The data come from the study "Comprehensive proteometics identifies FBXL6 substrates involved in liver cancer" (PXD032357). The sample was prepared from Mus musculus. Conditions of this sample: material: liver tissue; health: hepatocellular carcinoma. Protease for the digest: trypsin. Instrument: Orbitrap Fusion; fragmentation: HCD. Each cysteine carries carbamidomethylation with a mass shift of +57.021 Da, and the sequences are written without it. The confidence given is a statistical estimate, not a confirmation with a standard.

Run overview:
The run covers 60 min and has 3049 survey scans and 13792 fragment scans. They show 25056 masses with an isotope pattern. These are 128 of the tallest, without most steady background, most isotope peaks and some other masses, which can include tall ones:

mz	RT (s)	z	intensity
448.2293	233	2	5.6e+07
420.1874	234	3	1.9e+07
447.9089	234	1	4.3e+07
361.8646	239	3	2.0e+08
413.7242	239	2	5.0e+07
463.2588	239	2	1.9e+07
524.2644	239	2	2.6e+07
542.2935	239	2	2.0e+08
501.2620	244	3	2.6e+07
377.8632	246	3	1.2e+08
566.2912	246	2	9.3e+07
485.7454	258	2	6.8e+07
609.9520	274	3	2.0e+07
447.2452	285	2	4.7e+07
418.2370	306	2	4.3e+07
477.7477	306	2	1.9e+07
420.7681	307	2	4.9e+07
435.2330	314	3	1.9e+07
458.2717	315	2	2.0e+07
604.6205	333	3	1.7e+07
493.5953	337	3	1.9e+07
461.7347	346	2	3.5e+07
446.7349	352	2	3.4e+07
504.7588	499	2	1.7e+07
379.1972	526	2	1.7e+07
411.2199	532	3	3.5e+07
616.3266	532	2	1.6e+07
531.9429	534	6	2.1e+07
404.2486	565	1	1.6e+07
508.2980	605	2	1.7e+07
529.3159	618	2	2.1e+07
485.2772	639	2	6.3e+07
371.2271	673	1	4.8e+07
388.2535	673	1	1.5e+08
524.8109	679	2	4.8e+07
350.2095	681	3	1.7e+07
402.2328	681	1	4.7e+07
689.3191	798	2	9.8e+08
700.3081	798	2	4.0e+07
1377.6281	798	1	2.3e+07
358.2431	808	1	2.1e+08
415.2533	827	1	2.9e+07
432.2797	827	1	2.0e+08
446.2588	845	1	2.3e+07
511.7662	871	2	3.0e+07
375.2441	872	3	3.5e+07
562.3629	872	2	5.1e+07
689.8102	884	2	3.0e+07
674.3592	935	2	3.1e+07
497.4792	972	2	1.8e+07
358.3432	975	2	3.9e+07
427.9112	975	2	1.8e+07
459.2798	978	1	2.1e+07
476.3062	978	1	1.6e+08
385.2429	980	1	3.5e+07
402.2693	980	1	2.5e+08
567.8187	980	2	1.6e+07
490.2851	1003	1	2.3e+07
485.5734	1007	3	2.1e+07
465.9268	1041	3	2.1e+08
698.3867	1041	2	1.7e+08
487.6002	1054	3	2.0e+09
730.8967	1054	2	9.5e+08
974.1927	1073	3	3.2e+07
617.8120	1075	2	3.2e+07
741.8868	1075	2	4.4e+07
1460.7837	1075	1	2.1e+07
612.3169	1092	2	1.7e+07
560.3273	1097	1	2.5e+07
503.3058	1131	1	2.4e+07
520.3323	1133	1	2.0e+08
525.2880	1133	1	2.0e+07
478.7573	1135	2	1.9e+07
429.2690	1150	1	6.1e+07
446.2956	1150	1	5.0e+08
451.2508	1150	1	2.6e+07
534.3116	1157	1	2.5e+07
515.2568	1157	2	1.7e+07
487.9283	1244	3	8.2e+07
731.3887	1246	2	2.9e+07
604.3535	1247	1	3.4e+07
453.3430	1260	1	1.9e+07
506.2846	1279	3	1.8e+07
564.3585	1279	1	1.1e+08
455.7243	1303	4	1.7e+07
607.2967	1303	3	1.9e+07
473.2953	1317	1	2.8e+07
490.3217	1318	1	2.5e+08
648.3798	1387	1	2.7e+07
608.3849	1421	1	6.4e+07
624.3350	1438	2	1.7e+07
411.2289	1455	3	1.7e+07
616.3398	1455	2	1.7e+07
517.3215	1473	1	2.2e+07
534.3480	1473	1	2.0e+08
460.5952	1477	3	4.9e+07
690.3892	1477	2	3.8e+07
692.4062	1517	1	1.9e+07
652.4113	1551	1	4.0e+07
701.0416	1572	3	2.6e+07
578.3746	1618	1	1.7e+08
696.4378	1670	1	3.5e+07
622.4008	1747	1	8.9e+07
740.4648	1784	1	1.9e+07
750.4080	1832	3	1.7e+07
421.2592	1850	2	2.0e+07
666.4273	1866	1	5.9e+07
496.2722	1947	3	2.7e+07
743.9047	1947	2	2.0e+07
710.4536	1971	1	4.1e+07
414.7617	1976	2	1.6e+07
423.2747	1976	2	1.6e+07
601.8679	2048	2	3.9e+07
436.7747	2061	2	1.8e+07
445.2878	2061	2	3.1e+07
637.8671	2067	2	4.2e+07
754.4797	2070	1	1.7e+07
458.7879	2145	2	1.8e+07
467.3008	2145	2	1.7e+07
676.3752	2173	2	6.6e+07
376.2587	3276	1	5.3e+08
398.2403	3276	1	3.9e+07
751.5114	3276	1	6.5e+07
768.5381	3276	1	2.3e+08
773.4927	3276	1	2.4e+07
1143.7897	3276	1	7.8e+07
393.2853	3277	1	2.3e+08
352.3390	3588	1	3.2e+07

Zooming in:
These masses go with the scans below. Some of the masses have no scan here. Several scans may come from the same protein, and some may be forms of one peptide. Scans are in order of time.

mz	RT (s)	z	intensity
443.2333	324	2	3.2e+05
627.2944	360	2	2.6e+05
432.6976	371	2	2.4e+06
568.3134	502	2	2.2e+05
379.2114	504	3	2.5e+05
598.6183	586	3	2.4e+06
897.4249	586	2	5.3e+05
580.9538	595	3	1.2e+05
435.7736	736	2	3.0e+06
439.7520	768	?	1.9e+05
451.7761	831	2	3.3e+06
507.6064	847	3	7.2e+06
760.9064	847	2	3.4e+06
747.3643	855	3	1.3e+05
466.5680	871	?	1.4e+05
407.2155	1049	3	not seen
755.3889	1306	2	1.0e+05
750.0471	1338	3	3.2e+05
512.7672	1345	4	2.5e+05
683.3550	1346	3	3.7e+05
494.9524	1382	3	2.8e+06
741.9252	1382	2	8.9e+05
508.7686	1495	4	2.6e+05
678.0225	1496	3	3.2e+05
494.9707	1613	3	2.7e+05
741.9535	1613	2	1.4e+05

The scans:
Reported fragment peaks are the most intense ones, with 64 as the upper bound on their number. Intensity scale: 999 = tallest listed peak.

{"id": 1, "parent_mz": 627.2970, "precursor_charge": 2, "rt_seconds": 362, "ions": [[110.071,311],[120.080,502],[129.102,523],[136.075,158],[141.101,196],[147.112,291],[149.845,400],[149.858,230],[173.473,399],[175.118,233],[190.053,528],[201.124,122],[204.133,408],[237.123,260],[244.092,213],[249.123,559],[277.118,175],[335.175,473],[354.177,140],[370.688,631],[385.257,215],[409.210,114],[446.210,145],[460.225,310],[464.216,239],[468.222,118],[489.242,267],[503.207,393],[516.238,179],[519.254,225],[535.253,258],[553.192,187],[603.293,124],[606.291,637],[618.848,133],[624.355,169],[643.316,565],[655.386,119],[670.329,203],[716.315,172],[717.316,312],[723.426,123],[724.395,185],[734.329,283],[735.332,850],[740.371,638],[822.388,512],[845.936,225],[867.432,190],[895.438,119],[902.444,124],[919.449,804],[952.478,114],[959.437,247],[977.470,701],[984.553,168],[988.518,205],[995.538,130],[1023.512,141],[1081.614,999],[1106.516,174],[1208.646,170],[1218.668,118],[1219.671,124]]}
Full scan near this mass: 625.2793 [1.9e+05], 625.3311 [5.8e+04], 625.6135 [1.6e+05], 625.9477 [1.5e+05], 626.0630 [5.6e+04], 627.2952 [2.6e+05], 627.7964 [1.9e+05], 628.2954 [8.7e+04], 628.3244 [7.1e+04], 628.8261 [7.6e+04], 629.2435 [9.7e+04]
First choice: FEK[GG]EAAEMGK, 99%
Peaks accounted for:
120.080 → imm. F
129.102 → y(1)-H2O
147.112 → y(1)
204.133 → y(2)
249.123 → a(2)
277.118 → b(2)
335.175 → y(3)
446.210 → y(4)-H2O
464.216 → y(4)
489.242 → y(8)(2+)
519.254 → b(3)
535.253 → y(5)
606.291 → y(6)
717.316 → y(7)-H2O
735.332 → y(7)
977.470 → y(8)
1106.516 → y(9)

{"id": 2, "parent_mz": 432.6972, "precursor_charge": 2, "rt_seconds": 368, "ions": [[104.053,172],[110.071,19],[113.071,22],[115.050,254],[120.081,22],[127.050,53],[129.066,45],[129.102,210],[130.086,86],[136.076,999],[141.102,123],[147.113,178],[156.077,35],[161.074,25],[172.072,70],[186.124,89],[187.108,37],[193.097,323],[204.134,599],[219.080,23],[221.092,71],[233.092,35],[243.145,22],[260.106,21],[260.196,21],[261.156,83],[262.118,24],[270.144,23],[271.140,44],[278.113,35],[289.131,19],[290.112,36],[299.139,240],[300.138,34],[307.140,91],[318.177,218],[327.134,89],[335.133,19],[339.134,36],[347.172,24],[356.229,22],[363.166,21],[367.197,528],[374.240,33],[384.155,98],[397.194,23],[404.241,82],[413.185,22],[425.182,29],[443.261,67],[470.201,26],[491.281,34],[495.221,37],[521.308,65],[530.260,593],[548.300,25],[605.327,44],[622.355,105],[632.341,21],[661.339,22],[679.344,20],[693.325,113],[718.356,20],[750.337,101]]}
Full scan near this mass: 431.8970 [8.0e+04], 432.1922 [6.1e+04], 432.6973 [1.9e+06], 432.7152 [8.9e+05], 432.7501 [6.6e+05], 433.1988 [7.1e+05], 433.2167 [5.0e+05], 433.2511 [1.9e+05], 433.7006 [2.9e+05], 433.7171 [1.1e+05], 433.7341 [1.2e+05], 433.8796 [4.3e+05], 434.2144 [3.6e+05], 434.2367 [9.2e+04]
First choice: not identified

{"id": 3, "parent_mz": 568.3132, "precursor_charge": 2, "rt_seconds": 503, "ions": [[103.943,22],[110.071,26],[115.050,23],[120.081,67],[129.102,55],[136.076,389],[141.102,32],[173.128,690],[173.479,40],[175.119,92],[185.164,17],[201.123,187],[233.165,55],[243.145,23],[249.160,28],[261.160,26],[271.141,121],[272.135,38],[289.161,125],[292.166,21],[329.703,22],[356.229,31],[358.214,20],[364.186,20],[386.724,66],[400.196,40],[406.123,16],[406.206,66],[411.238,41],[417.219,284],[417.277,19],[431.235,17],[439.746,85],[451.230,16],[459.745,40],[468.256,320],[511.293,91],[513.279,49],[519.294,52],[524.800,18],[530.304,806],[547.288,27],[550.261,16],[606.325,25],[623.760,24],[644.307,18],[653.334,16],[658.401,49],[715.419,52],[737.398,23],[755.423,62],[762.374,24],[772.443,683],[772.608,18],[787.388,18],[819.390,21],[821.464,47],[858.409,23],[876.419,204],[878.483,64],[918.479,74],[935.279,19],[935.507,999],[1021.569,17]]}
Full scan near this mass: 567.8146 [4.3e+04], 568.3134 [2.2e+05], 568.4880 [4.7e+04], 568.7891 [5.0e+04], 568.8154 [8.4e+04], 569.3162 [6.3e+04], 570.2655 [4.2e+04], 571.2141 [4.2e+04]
First choice: SLYK[GG]LQNR, 99%
Peaks accounted for:
136.076 → imm. Y
173.128 → a(2)
175.119 → y(1)
201.123 → b(2)
272.135 → y(2)-NH3
289.161 → y(2)
356.229 → internal K[GG]L
364.186 → b(3)
386.724 → y(5)(2+)
400.196 → y(3)-NH3
406.206 → internal YK[GG]
417.219 → y(3)
459.745 → y(6)-NH3(2+)
468.256 → y(6)(2+)
513.279 → y(4)-NH3
519.294 → internal LYK[GG]
524.800 → y(7)(2+)
530.304 → y(4)
606.325 → b(4)
755.423 → y(5)-NH3
772.443 → y(5)
918.479 → y(6)-NH3
935.507 → y(6)

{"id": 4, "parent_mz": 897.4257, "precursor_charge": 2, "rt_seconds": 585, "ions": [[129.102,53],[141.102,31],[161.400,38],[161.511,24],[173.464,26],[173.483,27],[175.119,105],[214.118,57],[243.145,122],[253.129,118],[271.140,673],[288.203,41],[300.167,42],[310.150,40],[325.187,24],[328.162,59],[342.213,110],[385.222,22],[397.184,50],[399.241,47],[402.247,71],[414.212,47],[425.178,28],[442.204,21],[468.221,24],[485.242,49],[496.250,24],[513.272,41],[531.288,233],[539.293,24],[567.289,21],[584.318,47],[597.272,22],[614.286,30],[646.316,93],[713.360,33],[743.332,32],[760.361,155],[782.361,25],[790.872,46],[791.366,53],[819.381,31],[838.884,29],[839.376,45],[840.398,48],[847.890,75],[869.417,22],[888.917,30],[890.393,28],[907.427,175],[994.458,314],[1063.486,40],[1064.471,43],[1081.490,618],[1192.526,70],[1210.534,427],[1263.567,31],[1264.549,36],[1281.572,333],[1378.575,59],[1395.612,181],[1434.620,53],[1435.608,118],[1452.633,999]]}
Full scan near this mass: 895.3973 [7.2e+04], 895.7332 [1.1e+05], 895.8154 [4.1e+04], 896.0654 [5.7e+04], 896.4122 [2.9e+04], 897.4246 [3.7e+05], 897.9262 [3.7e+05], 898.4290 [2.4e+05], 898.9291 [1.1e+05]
First choice: VK[GG]GNAESSFNDENLR, 99%
Peaks accounted for:
175.119 → y(1)
288.203 → y(2)
300.167 → internal K[GG]G
325.187 → b(2)-NH3
342.213 → b(2)
385.222 → y(3)-NH3
402.247 → y(3)
414.212 → internal K[GG]GN
496.250 → b(4)-NH3
531.288 → y(4)
567.289 → b(5)-NH3
584.318 → b(5)
646.316 → y(5)
713.360 → b(6)
743.332 → y(6)-NH3
760.361 → y(6)
838.884 → y(14)-H2O(2+)
839.376 → y(14)-NH3(2+)
847.890 → y(14)(2+)
869.417 → b(8)-H2O
888.917 → precursor-NH3(2+)
890.393 → y(7)-NH3
907.427 → y(7)
994.458 → y(8)
1063.486 → y(9)-H2O
1064.471 → y(9)-NH3
1081.490 → y(9)
1192.526 → y(10)-H2O
1210.534 → y(10)
1263.567 → b(11)
1264.549 → y(11)-NH3
1281.572 → y(11)
1378.575 → y(12)-NH3
1395.612 → y(12)
1434.620 → y(13)-H2O
1435.608 → y(13)-NH3
1452.633 → y(13)

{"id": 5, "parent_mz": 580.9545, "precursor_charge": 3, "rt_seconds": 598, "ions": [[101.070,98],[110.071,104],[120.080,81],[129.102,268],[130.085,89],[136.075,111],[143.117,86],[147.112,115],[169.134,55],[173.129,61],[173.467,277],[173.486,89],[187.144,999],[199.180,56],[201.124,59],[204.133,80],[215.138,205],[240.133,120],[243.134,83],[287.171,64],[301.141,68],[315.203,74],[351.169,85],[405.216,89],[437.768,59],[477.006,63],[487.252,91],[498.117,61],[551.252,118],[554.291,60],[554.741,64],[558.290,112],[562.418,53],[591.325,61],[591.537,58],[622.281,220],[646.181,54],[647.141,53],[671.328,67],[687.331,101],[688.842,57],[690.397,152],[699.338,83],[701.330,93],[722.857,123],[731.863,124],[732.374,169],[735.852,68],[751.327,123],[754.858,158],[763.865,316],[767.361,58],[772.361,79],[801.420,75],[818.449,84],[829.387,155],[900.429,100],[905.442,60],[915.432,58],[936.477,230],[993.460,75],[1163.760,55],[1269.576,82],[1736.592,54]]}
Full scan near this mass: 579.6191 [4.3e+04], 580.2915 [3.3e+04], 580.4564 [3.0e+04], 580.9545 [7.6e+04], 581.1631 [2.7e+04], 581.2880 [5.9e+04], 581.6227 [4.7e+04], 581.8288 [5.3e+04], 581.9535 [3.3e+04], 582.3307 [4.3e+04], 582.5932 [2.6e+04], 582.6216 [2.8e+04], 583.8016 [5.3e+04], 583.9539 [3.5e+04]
First choice: TIEKFEK[GG]EAAEM[Oxidation]GK, 98%
Peaks accounted for:
120.080 → imm. F
129.102 → y(1)-H2O
130.085 → y(1)-NH3
147.112 → y(1)
187.144 → a(2)
204.133 → y(2)
215.138 → b(2)
243.134 → internal IE
287.171 → y(3)-CH4SO
351.169 → y(3)
487.252 → b(7)-NH3(2+)
551.252 → y(5)
558.290 → y(6)-CH4SO
622.281 → y(6)
687.331 → b(11)-NH3(2+)
699.338 → y(11)(2+)
731.863 → y(12)-CH4SO(2+)
751.327 → y(7)
754.858 → y(12)-H2O(2+)
763.865 → y(12)(2+)
993.460 → y(8)
1269.576 → y(10)

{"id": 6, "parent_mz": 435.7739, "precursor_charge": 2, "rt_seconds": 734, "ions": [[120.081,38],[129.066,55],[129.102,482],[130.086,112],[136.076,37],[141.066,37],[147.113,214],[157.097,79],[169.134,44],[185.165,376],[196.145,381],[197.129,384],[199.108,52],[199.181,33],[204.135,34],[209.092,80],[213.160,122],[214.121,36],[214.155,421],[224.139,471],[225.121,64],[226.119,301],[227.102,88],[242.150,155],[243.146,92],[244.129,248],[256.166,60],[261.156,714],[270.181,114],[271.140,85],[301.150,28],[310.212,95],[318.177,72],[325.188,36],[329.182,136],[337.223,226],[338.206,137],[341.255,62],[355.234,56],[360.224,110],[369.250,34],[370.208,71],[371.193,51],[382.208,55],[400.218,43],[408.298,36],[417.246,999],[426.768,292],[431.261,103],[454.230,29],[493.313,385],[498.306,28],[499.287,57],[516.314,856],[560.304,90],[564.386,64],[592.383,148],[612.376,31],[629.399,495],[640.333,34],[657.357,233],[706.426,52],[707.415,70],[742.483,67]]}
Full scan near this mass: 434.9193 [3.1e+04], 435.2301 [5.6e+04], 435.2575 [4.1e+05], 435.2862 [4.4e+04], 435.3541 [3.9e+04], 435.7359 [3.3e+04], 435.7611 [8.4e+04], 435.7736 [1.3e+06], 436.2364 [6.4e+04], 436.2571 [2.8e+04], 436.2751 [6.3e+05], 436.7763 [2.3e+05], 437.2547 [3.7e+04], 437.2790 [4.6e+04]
First choice: QLIVGVNK, 95%
Peaks accounted for:
129.102 → y(1)-H2O
130.086 → y(1)-NH3
147.113 → y(1)
157.097 → internal VG
214.155 → a(2)
224.139 → b(2)-H2O
225.121 → b(2)-NH3
242.150 → b(2)
243.146 → y(2)-H2O
244.129 → y(2)-NH3
256.166 → internal VGV
261.156 → y(2)
270.181 → internal IVG
271.140 → internal GVN
337.223 → b(3)-H2O
338.206 → b(3)-NH3
355.234 → b(3)
360.224 → y(3)
369.250 → internal IVGV
370.208 → internal VGVN
400.218 → y(4)-NH3
417.246 → y(4)
426.768 → precursor-H2O(2+)
493.313 → b(5)-H2O
499.287 → y(5)-NH3
516.314 → y(5)
592.383 → b(6)-H2O
612.376 → y(6)-NH3
629.399 → y(6)
706.426 → b(7)-H2O
707.415 → b(7)-NH3
742.483 → y(7)
Looks chimeric with: VIPELNGK, 2+, precursor 435.26. Ions: y(2) 204.135, b(2) 213.160, b(3) 310.212, y(3) 318.177, y(4) 431.261, y(5) 560.304, y(6) 657.357

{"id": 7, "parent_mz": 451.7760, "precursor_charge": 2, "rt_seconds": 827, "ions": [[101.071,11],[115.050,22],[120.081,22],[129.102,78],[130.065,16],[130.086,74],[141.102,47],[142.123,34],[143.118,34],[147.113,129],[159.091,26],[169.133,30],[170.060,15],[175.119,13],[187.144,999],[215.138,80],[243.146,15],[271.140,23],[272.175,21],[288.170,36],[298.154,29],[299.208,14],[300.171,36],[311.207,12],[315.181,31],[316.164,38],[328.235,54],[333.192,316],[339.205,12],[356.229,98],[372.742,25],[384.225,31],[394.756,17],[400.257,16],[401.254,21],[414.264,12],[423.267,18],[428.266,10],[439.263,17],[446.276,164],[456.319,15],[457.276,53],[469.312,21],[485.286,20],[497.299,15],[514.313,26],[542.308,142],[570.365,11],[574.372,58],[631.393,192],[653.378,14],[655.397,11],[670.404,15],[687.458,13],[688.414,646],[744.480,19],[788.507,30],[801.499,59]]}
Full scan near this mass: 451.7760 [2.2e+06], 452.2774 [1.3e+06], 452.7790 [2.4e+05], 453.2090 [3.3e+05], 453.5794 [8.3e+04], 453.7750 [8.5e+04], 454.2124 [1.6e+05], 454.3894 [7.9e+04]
First choice: NTLKLWK, 99%
Peaks accounted for:
129.102 → y(1)-H2O
130.086 → y(1)-NH3
147.113 → y(1)
159.091 → imm. W
315.181 → y(2)-H2O
316.164 → y(2)-NH3
333.192 → y(2)
394.756 → y(6)(2+)
428.266 → y(3)-H2O
439.263 → b(4)-H2O
446.276 → y(3)
456.319 → internal TLKL
457.276 → b(4)
570.365 → b(5)
574.372 → y(4)
687.458 → y(5)
788.507 → y(6)

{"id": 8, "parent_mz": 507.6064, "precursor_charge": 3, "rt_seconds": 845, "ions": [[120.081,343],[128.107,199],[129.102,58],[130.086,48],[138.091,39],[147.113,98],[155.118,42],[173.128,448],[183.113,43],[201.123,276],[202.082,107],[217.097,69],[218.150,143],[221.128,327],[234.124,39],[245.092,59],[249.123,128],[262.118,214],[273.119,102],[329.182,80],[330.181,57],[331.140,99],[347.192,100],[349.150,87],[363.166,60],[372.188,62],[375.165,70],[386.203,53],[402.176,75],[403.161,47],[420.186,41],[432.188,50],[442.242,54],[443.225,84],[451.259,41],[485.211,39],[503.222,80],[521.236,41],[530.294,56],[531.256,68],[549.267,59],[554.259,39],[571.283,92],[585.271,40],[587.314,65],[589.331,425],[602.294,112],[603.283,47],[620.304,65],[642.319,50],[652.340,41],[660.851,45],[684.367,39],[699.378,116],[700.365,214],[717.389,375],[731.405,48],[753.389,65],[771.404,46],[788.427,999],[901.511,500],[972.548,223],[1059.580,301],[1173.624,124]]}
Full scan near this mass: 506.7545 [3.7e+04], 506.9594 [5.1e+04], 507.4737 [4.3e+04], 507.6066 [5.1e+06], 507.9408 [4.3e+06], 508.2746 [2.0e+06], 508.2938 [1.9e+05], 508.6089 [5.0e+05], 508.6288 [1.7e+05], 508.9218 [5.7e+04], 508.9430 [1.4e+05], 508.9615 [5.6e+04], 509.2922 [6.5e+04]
First choice: VTFNSALAQK[GG]EAK, 99%
Peaks accounted for:
120.081 → imm. F
129.102 → y(1)-H2O
130.086 → y(1)-NH3
147.113 → y(1)
173.128 → a(2)
183.113 → b(2)-H2O
201.123 → b(2)
202.082 → internal NS
218.150 → y(2)
221.128 → internal TF-CO
234.124 → internal FN-CO
249.123 → internal TF
262.118 → internal FN
273.119 → internal NSA
329.182 → y(3)-H2O
330.181 → b(3)-H2O
331.140 → internal FNS-H2O
347.192 → y(3)
349.150 → internal FNS
363.166 → internal TFN
372.188 → internal K[GG]E
386.203 → y(6)-NH3(2+)
420.186 → internal FNSA
442.242 → internal AQK[GG]
443.225 → internal K[GG]EA
451.259 → y(7)(2+)
530.294 → y(9)(2+)
531.256 → b(5)-H2O
549.267 → b(5)
571.283 → internal AQK[GG]E
587.314 → y(10)(2+)
589.331 → y(4)
602.294 → b(6)-H2O
603.283 → b(6)-NH3
620.304 → b(6)
652.340 → b(11)(2+)
660.851 → y(11)(2+)
699.378 → y(5)-H2O
700.365 → y(5)-NH3
717.389 → y(5)
771.404 → y(6)-NH3
788.427 → y(6)
901.511 → y(7)
972.548 → y(8)
1059.580 → y(9)
1173.624 → y(10)

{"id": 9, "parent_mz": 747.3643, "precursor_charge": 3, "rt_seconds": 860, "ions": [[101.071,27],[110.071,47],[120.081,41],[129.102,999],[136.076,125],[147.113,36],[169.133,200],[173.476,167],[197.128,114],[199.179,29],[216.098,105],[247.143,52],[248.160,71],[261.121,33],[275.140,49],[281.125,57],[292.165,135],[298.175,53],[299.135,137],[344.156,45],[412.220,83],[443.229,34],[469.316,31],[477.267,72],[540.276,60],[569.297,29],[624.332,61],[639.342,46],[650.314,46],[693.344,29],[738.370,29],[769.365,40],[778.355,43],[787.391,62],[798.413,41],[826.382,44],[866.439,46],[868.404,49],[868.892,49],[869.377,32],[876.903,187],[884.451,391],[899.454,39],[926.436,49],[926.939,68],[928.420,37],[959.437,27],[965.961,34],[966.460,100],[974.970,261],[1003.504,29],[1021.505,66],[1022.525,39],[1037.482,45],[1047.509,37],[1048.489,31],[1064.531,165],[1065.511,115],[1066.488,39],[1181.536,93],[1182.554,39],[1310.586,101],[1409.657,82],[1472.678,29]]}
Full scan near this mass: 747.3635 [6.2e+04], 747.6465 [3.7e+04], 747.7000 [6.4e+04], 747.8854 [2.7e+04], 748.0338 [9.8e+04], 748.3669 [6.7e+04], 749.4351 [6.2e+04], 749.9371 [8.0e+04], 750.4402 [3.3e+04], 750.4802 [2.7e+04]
First choice: YKPVTNQVECHPYFTQTK, 99%
Peaks accounted for:
101.071 → imm. Q
110.071 → imm. H
120.081 → imm. F
129.102 → y(1)-H2O
136.076 → imm. Y
147.113 → y(1)
169.133 → internal PV-CO
197.128 → internal PV
216.098 → internal TN
248.160 → y(2)
261.121 → internal PY
275.140 → b(2)-NH3
292.165 → b(2)
298.175 → internal PVT
344.156 → internal TNQ
412.220 → internal PVTN
477.267 → y(4)
540.276 → internal PVTNQ
624.332 → y(5)
639.342 → internal PVTNQV
650.314 → y(16)(3+)
769.365 → y(12)(2+)
787.391 → y(6)
826.382 → y(13)(2+)
866.439 → y(7)-H2O
868.404 → y(14)-NH3(2+)
876.903 → y(14)(2+)
884.451 → y(7)
926.436 → y(15)(2+)
926.939 → y(15)(2+)+i
965.961 → y(16)-H2O(2+)
966.460 → y(16)-NH3(2+)
974.970 → y(16)(2+)
1003.504 → y(8)-H2O
1021.505 → y(8)
1047.509 → b(17)(2+)
1181.536 → y(9)
1310.586 → y(10)
1409.657 → y(11)

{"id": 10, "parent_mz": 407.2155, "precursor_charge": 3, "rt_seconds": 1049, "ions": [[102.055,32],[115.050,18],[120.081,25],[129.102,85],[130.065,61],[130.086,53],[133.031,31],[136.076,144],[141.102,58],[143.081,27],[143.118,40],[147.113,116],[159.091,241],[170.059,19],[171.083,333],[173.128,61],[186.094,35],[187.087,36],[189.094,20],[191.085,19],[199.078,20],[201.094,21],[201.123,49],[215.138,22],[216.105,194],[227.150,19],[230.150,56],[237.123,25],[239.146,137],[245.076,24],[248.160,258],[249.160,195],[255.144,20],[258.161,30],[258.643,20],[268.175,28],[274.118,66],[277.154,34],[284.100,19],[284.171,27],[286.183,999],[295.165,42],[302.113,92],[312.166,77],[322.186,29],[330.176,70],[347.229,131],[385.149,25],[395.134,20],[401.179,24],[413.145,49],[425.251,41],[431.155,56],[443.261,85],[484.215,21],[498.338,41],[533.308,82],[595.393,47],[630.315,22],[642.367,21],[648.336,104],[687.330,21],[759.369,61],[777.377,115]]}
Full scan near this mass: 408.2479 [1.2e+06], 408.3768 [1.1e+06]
First choice: K[GG]SLEDWVTK, 99%
Peaks accounted for:
102.055 → imm. E
129.102 → y(1)-H2O
130.086 → y(1)-NH3
147.113 → y(1)
159.091 → imm. W
230.150 → y(2)-H2O
248.160 → y(2)
258.643 → y(4)-NH3(2+)
312.166 → b(2)-H2O
330.176 → b(2)
347.229 → y(3)
401.179 → internal DWV
413.145 → internal EDW-H2O
425.251 → b(3)-H2O
431.155 → internal EDW
443.261 → b(3)
533.308 → y(4)
648.336 → y(5)
687.330 → b(5)
759.369 → y(6)-H2O
777.377 → y(6)

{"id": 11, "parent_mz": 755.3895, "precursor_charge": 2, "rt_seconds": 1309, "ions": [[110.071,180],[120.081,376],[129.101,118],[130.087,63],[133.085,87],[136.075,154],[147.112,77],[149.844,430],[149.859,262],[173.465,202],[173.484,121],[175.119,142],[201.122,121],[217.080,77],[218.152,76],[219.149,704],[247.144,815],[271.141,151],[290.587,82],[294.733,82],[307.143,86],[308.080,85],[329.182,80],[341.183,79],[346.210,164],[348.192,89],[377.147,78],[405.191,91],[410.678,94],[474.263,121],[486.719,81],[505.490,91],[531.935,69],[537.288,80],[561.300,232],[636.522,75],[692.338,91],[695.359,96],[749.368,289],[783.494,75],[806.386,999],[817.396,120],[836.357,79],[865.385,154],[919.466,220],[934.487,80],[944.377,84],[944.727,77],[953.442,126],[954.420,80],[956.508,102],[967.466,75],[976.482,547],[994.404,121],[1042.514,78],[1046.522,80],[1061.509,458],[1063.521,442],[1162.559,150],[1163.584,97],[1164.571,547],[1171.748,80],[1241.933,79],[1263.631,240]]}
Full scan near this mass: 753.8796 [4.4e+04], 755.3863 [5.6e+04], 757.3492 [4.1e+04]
First choice: VFVTSGLGGMSGAQAK, 99%
Peaks accounted for:
120.081 → imm. F
129.101 → y(1)-H2O
130.087 → y(1)-NH3
147.112 → y(1)
201.122 → y(2)-NH3
218.152 → y(2)
219.149 → a(2)
247.144 → b(2)
271.141 → internal AQA
329.182 → y(3)-NH3
346.210 → b(3)
348.192 → internal FVT
474.263 → y(5)
561.300 → y(6)
692.338 → y(7)
749.368 → y(8)
806.386 → y(9)
919.466 → y(10)
976.482 → y(11)
1063.521 → y(12)
1164.571 → b(13)
1263.631 → y(14)

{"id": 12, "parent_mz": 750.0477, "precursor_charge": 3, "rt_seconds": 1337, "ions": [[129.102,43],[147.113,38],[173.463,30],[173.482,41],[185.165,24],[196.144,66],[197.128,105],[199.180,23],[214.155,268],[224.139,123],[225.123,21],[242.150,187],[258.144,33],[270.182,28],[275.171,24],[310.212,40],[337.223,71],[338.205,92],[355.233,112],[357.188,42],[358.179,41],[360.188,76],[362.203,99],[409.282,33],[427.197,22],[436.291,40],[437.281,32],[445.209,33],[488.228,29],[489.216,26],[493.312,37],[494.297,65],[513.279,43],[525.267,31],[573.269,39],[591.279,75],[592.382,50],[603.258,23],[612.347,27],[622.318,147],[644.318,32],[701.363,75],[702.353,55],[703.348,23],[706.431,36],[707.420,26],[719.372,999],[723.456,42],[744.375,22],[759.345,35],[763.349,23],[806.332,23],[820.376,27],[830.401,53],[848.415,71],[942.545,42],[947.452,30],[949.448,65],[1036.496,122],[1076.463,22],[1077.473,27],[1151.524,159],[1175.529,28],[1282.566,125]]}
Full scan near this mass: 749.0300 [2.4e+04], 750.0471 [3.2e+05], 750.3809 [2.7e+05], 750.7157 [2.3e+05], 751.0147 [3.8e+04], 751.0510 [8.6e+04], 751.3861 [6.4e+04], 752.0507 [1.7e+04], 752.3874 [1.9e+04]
Compared with scan 6, the neutral mass is about 1377.59 Da heavier. Recurring here: that scan's b(2), b(3) and y(1).
First choice: QLIVGVNK[GG]MDSTEPPYSQK, 99%
Peaks accounted for:
129.102 → y(1)-H2O
147.113 → y(1)
214.155 → a(2)
224.139 → b(2)-H2O
225.123 → b(2)-NH3
242.150 → b(2)
258.144 → y(2)-NH3
270.182 → internal IVG
275.171 → y(2)
337.223 → b(3)-H2O
338.205 → b(3)-NH3
355.233 → b(3)
357.188 → internal NK[GG]
360.188 → y(6)(2+)
362.203 → y(3)
436.291 → b(4)-H2O
445.209 → internal PPYS
488.228 → internal NK[GG]M
489.216 → internal K[GG]MD
493.312 → b(5)-H2O
494.297 → b(5)-NH3
513.279 → internal GVNK[GG]
525.267 → y(4)
573.269 → internal PPYSQ
592.382 → b(6)-H2O
603.258 → internal NK[GG]MD
622.318 → y(5)
701.363 → y(6)-H2O
719.372 → y(6)
744.375 → precursor-NH3(3+)
830.401 → y(7)-H2O
848.415 → y(7)
947.452 → y(16)(2+)
1036.496 → y(9)
1151.524 → y(10)
1282.566 → y(11)

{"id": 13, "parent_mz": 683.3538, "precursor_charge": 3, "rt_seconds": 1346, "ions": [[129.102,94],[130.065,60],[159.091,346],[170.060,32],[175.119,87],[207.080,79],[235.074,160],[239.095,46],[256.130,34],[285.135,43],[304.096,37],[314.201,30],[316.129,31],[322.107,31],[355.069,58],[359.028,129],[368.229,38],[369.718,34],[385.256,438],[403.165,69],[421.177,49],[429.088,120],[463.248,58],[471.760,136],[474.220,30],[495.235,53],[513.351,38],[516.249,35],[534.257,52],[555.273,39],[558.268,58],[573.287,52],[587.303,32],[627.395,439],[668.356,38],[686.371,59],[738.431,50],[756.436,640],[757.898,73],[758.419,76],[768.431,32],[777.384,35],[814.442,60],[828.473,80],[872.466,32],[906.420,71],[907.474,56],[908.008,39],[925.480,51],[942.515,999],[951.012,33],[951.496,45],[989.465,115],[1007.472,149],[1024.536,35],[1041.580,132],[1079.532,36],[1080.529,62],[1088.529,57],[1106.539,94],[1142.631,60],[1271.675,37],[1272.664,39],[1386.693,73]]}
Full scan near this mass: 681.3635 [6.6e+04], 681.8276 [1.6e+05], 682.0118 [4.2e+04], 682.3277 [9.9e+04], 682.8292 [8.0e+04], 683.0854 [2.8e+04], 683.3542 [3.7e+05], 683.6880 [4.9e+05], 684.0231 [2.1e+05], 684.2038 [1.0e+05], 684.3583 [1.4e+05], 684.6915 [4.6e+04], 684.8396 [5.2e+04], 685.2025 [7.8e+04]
First choice: M[Oxidation]SSVLKDETVWEK[GG]PLR, 99%
Peaks accounted for:
159.091 → imm. W
175.119 → y(1)
207.080 → a(2)
235.074 → b(2)
304.096 → b(3)-H2O
314.201 → y(4)(2+)
316.129 → internal WE
322.107 → b(3)
368.229 → y(3)-NH3
369.718 → y(5)-H2O(2+)
385.256 → y(3)
403.165 → b(4)-H2O
421.177 → b(4)
463.248 → y(6)-NH3(2+)
471.760 → y(6)(2+)
474.220 → internal KDET
495.235 → b(9)-H2O(2+)
516.249 → b(5)-H2O
534.257 → b(5)
558.268 → internal WEK[GG]
627.395 → y(4)
738.431 → y(5)-H2O
756.436 → y(5)
757.898 → y(11)(2+)
777.384 → b(7)
814.442 → y(12)(2+)
906.420 → b(8)
925.480 → y(6)-NH3
942.515 → y(6)
951.012 → y(15)(2+)
989.465 → b(9)-H2O
1007.472 → b(9)
1041.580 → y(7)
1088.529 → b(10)-H2O
1106.539 → b(10)
1142.631 → y(8)
1271.675 → y(9)
1386.693 → y(10)

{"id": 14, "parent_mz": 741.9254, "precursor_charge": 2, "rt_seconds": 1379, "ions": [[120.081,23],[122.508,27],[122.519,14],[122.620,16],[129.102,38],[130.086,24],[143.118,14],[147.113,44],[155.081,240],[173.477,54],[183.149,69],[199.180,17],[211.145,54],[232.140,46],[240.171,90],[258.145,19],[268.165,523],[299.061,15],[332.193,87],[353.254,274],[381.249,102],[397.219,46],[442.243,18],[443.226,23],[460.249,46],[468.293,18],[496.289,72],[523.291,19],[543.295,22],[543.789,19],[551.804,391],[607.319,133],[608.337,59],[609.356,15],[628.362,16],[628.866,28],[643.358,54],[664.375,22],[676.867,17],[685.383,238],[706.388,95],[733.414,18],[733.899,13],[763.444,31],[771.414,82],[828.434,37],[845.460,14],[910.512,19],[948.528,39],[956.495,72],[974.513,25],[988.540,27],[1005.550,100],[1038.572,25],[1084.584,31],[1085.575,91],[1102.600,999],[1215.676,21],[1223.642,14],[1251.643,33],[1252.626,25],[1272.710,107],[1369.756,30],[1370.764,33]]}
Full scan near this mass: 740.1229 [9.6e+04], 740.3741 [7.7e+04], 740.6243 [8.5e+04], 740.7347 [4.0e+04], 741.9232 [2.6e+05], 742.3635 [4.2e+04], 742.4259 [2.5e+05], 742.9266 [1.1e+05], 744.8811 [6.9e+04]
First choice: IPGLPGK[GG]VFQGQK, 99%
Peaks accounted for:
120.081 → imm. F
129.102 → y(1)-H2O
130.086 → y(1)-NH3
147.113 → y(1)
155.081 → internal PG
183.149 → a(2)
211.145 → b(2)
240.171 → a(3)
258.145 → y(2)-NH3
268.165 → b(3)
332.193 → y(3)
353.254 → a(4)
381.249 → b(4)
397.219 → internal PGK[GG]
442.243 → y(4)-H2O
443.226 → y(4)-NH3
460.249 → y(4)
496.289 → internal PGK[GG]V
543.295 → y(9)-NH3(2+)
551.804 → y(9)(2+)
607.319 → y(5)
643.358 → internal PGK[GG]VF
664.375 → internal PGLPGK[GG]
676.867 → y(12)-NH3(2+)
685.383 → y(12)(2+)
706.388 → y(6)
733.414 → precursor-NH3(2+)
771.414 → internal PGK[GG]VFQ
948.528 → y(7)
1005.550 → y(8)
1085.575 → y(9)-NH3
1102.600 → y(9)
1215.676 → y(10)
1272.710 → y(11)
1369.756 → y(12)
1370.764 → y(12)+i

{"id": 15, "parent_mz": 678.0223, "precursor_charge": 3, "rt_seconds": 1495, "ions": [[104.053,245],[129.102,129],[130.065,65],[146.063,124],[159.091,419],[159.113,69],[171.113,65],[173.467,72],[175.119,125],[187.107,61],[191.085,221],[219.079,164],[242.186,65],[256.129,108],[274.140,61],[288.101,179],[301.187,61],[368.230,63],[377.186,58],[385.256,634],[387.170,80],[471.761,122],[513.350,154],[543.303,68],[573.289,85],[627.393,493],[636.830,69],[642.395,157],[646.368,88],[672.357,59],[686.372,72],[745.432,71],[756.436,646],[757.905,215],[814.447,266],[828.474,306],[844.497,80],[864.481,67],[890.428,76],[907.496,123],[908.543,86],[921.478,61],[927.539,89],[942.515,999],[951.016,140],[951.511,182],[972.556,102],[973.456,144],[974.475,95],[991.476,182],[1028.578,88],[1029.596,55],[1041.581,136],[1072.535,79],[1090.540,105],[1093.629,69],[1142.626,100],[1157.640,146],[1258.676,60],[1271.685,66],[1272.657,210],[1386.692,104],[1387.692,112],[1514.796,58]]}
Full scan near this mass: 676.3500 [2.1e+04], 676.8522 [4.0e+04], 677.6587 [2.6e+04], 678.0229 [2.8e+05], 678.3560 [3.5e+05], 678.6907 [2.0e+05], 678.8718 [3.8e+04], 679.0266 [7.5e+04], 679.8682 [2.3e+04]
Relative to scan 13, this peptide measures about 15.99 Da lighter. Recurring here: that scan's y(6)(2+), y(7), y(8), y(9), y(10), y(11)(2+), y(12)(2+) and y(15)(2+). Moved by the same mass: that scan's b(2) to 219.079, b(8) to 890.428, b(9) to 991.476, b(10) to 1090.540.
First choice: MSSVLKDETVWEK[GG]PLR, 99%
Peaks accounted for:
104.053 → imm. M
159.091 → imm. W
159.113 → internal SV-CO
175.119 → y(1)
187.107 → internal SV
191.085 → a(2)
219.079 → b(2)
242.186 → internal LK
256.129 → internal SSV-H2O
274.140 → internal SSV
288.101 → b(3)-H2O
368.230 → y(3)-NH3
385.256 → y(3)
387.170 → b(4)-H2O
471.761 → y(6)(2+)
627.393 → y(4)
756.436 → y(5)
757.905 → y(11)(2+)
814.447 → y(12)(2+)
890.428 → b(8)
907.496 → y(14)(2+)
942.515 → y(6)
951.016 → y(15)(2+)
951.511 → y(15)(2+)+i
973.456 → b(9)-H2O
991.476 → b(9)
1041.581 → y(7)
1072.535 → b(10)-H2O
1090.540 → b(10)
1142.626 → y(8)
1271.685 → y(9)
1386.692 → y(10)
1387.692 → y(10)+i
1514.796 → y(11)

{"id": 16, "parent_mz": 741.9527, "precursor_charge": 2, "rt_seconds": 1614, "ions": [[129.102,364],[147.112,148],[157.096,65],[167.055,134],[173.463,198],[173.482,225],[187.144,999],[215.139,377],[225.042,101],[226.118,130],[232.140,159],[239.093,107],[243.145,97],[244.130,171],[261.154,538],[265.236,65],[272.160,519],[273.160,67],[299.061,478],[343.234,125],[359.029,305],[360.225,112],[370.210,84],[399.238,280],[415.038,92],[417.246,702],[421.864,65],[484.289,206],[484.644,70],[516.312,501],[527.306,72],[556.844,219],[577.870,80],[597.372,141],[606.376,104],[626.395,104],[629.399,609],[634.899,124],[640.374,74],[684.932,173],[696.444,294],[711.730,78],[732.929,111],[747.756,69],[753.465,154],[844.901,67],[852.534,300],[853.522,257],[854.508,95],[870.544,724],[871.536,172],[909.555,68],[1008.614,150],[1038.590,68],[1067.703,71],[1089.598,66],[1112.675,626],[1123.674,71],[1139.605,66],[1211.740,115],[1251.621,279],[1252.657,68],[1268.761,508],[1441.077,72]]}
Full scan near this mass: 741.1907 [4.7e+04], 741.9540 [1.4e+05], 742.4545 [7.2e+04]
Compared with scan 6, the neutral mass is about 612.36 Da heavier. The peaks in common include that scan's y(1), y(2), y(3), y(4), y(5) and y(6). Shifted by that mass: that scan's b(2) to 854.508 (b(7) here).
First choice: TLGVK[GG]QLIVGVNK, 99%
Peaks accounted for:
129.102 → y(1)-H2O
147.112 → y(1)
157.096 → internal GV
187.144 → a(2)
215.139 → b(2)
243.145 → y(2)-H2O
244.130 → y(2)-NH3
261.154 → y(2)
272.160 → b(3)
360.225 → y(3)
370.210 → internal VGVN
417.246 → y(4)
484.289 → internal K[GG]QL
516.312 → y(5)
556.844 → y(9)(2+)
597.372 → internal K[GG]QLI
606.376 → y(10)(2+)
629.399 → y(6)
634.899 → y(11)(2+)
853.522 → y(8)-NH3
854.508 → b(7)
870.544 → y(8)
1112.675 → y(9)
1123.674 → b(10)
1211.740 → y(10)
1268.761 → y(11)

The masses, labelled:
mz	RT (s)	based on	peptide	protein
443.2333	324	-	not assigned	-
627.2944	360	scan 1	FEK[GG]EAAEMGK	Eef1a1 (or a close relative)
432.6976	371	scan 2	not assigned	-
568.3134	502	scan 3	SLYK[GG]LQNR	Cyp2d10 (or a close relative)
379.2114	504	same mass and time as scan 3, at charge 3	SLYK[GG]LQNR	Cyp2d10 (or a close relative)
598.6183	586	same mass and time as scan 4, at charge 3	VK[GG]GNAESSFNDENLR	Cyp2d10
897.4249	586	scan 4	VK[GG]GNAESSFNDENLR	Cyp2d10
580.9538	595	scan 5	TIEKFEK[GG]EAAEM[Oxidation]GK	Eef1a1 (or a close relative)
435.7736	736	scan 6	QLIVGVNK	Eef1a1 (or a close relative)
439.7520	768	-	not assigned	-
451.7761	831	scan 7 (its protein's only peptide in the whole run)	NTLKLWK	Dnah10 (rests on one peptide)
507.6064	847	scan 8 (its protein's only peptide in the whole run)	VTFNSALAQK[GG]EAK	Itm2b (rests on one peptide)
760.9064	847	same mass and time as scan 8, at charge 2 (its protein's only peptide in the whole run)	VTFNSALAQK[GG]EAK	Itm2b (rests on one peptide)
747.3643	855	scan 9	YKPVTNQVECHPYFTQTK	Akr1d1
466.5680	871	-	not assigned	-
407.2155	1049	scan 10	K[GG]SLEDWVTK	Cyp2d10 (or a close relative)
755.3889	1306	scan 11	VFVTSGLGGMSGAQAK	Uroc1
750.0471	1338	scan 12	QLIVGVNK[GG]MDSTEPPYSQK	Eef1a1
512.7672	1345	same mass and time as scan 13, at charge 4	M[Oxidation]SSVLKDETVWEK[GG]PLR	Cyp2d10 (or a close relative)
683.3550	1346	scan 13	M[Oxidation]SSVLKDETVWEK[GG]PLR	Cyp2d10 (or a close relative)
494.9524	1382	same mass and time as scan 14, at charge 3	IPGLPGK[GG]VFQGQK	Cyp2d10
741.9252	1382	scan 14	IPGLPGK[GG]VFQGQK	Cyp2d10
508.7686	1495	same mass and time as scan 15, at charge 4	MSSVLKDETVWEK[GG]PLR	Cyp2d10 (or a close relative)
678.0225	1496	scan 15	MSSVLKDETVWEK[GG]PLR	Cyp2d10 (or a close relative)
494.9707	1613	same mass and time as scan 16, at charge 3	TLGVK[GG]QLIVGVNK	Eef1a1 (or a close relative)
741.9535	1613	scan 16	TLGVK[GG]QLIVGVNK	Eef1a1 (or a close relative)

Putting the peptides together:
- Scans 1, 5, 6, 12 and 16: 5 peptides of Elongation factor 1-alpha 1 (Eef1a1, P10126). These scans cover residues 38-51 and 142-165 of its 462 residues. 4 of the peptides could also come from a close relative.
- Scans 3, 4, 10, 13, 14 and 15: 5 peptides of Cytochrome P450 2D10 (Cyp2d10, P24456). These scans cover residues 60-67, 150-158, 236-248, 285-299 and 402-417 of its 504 residues. 3 of the peptides could also come from a close relative.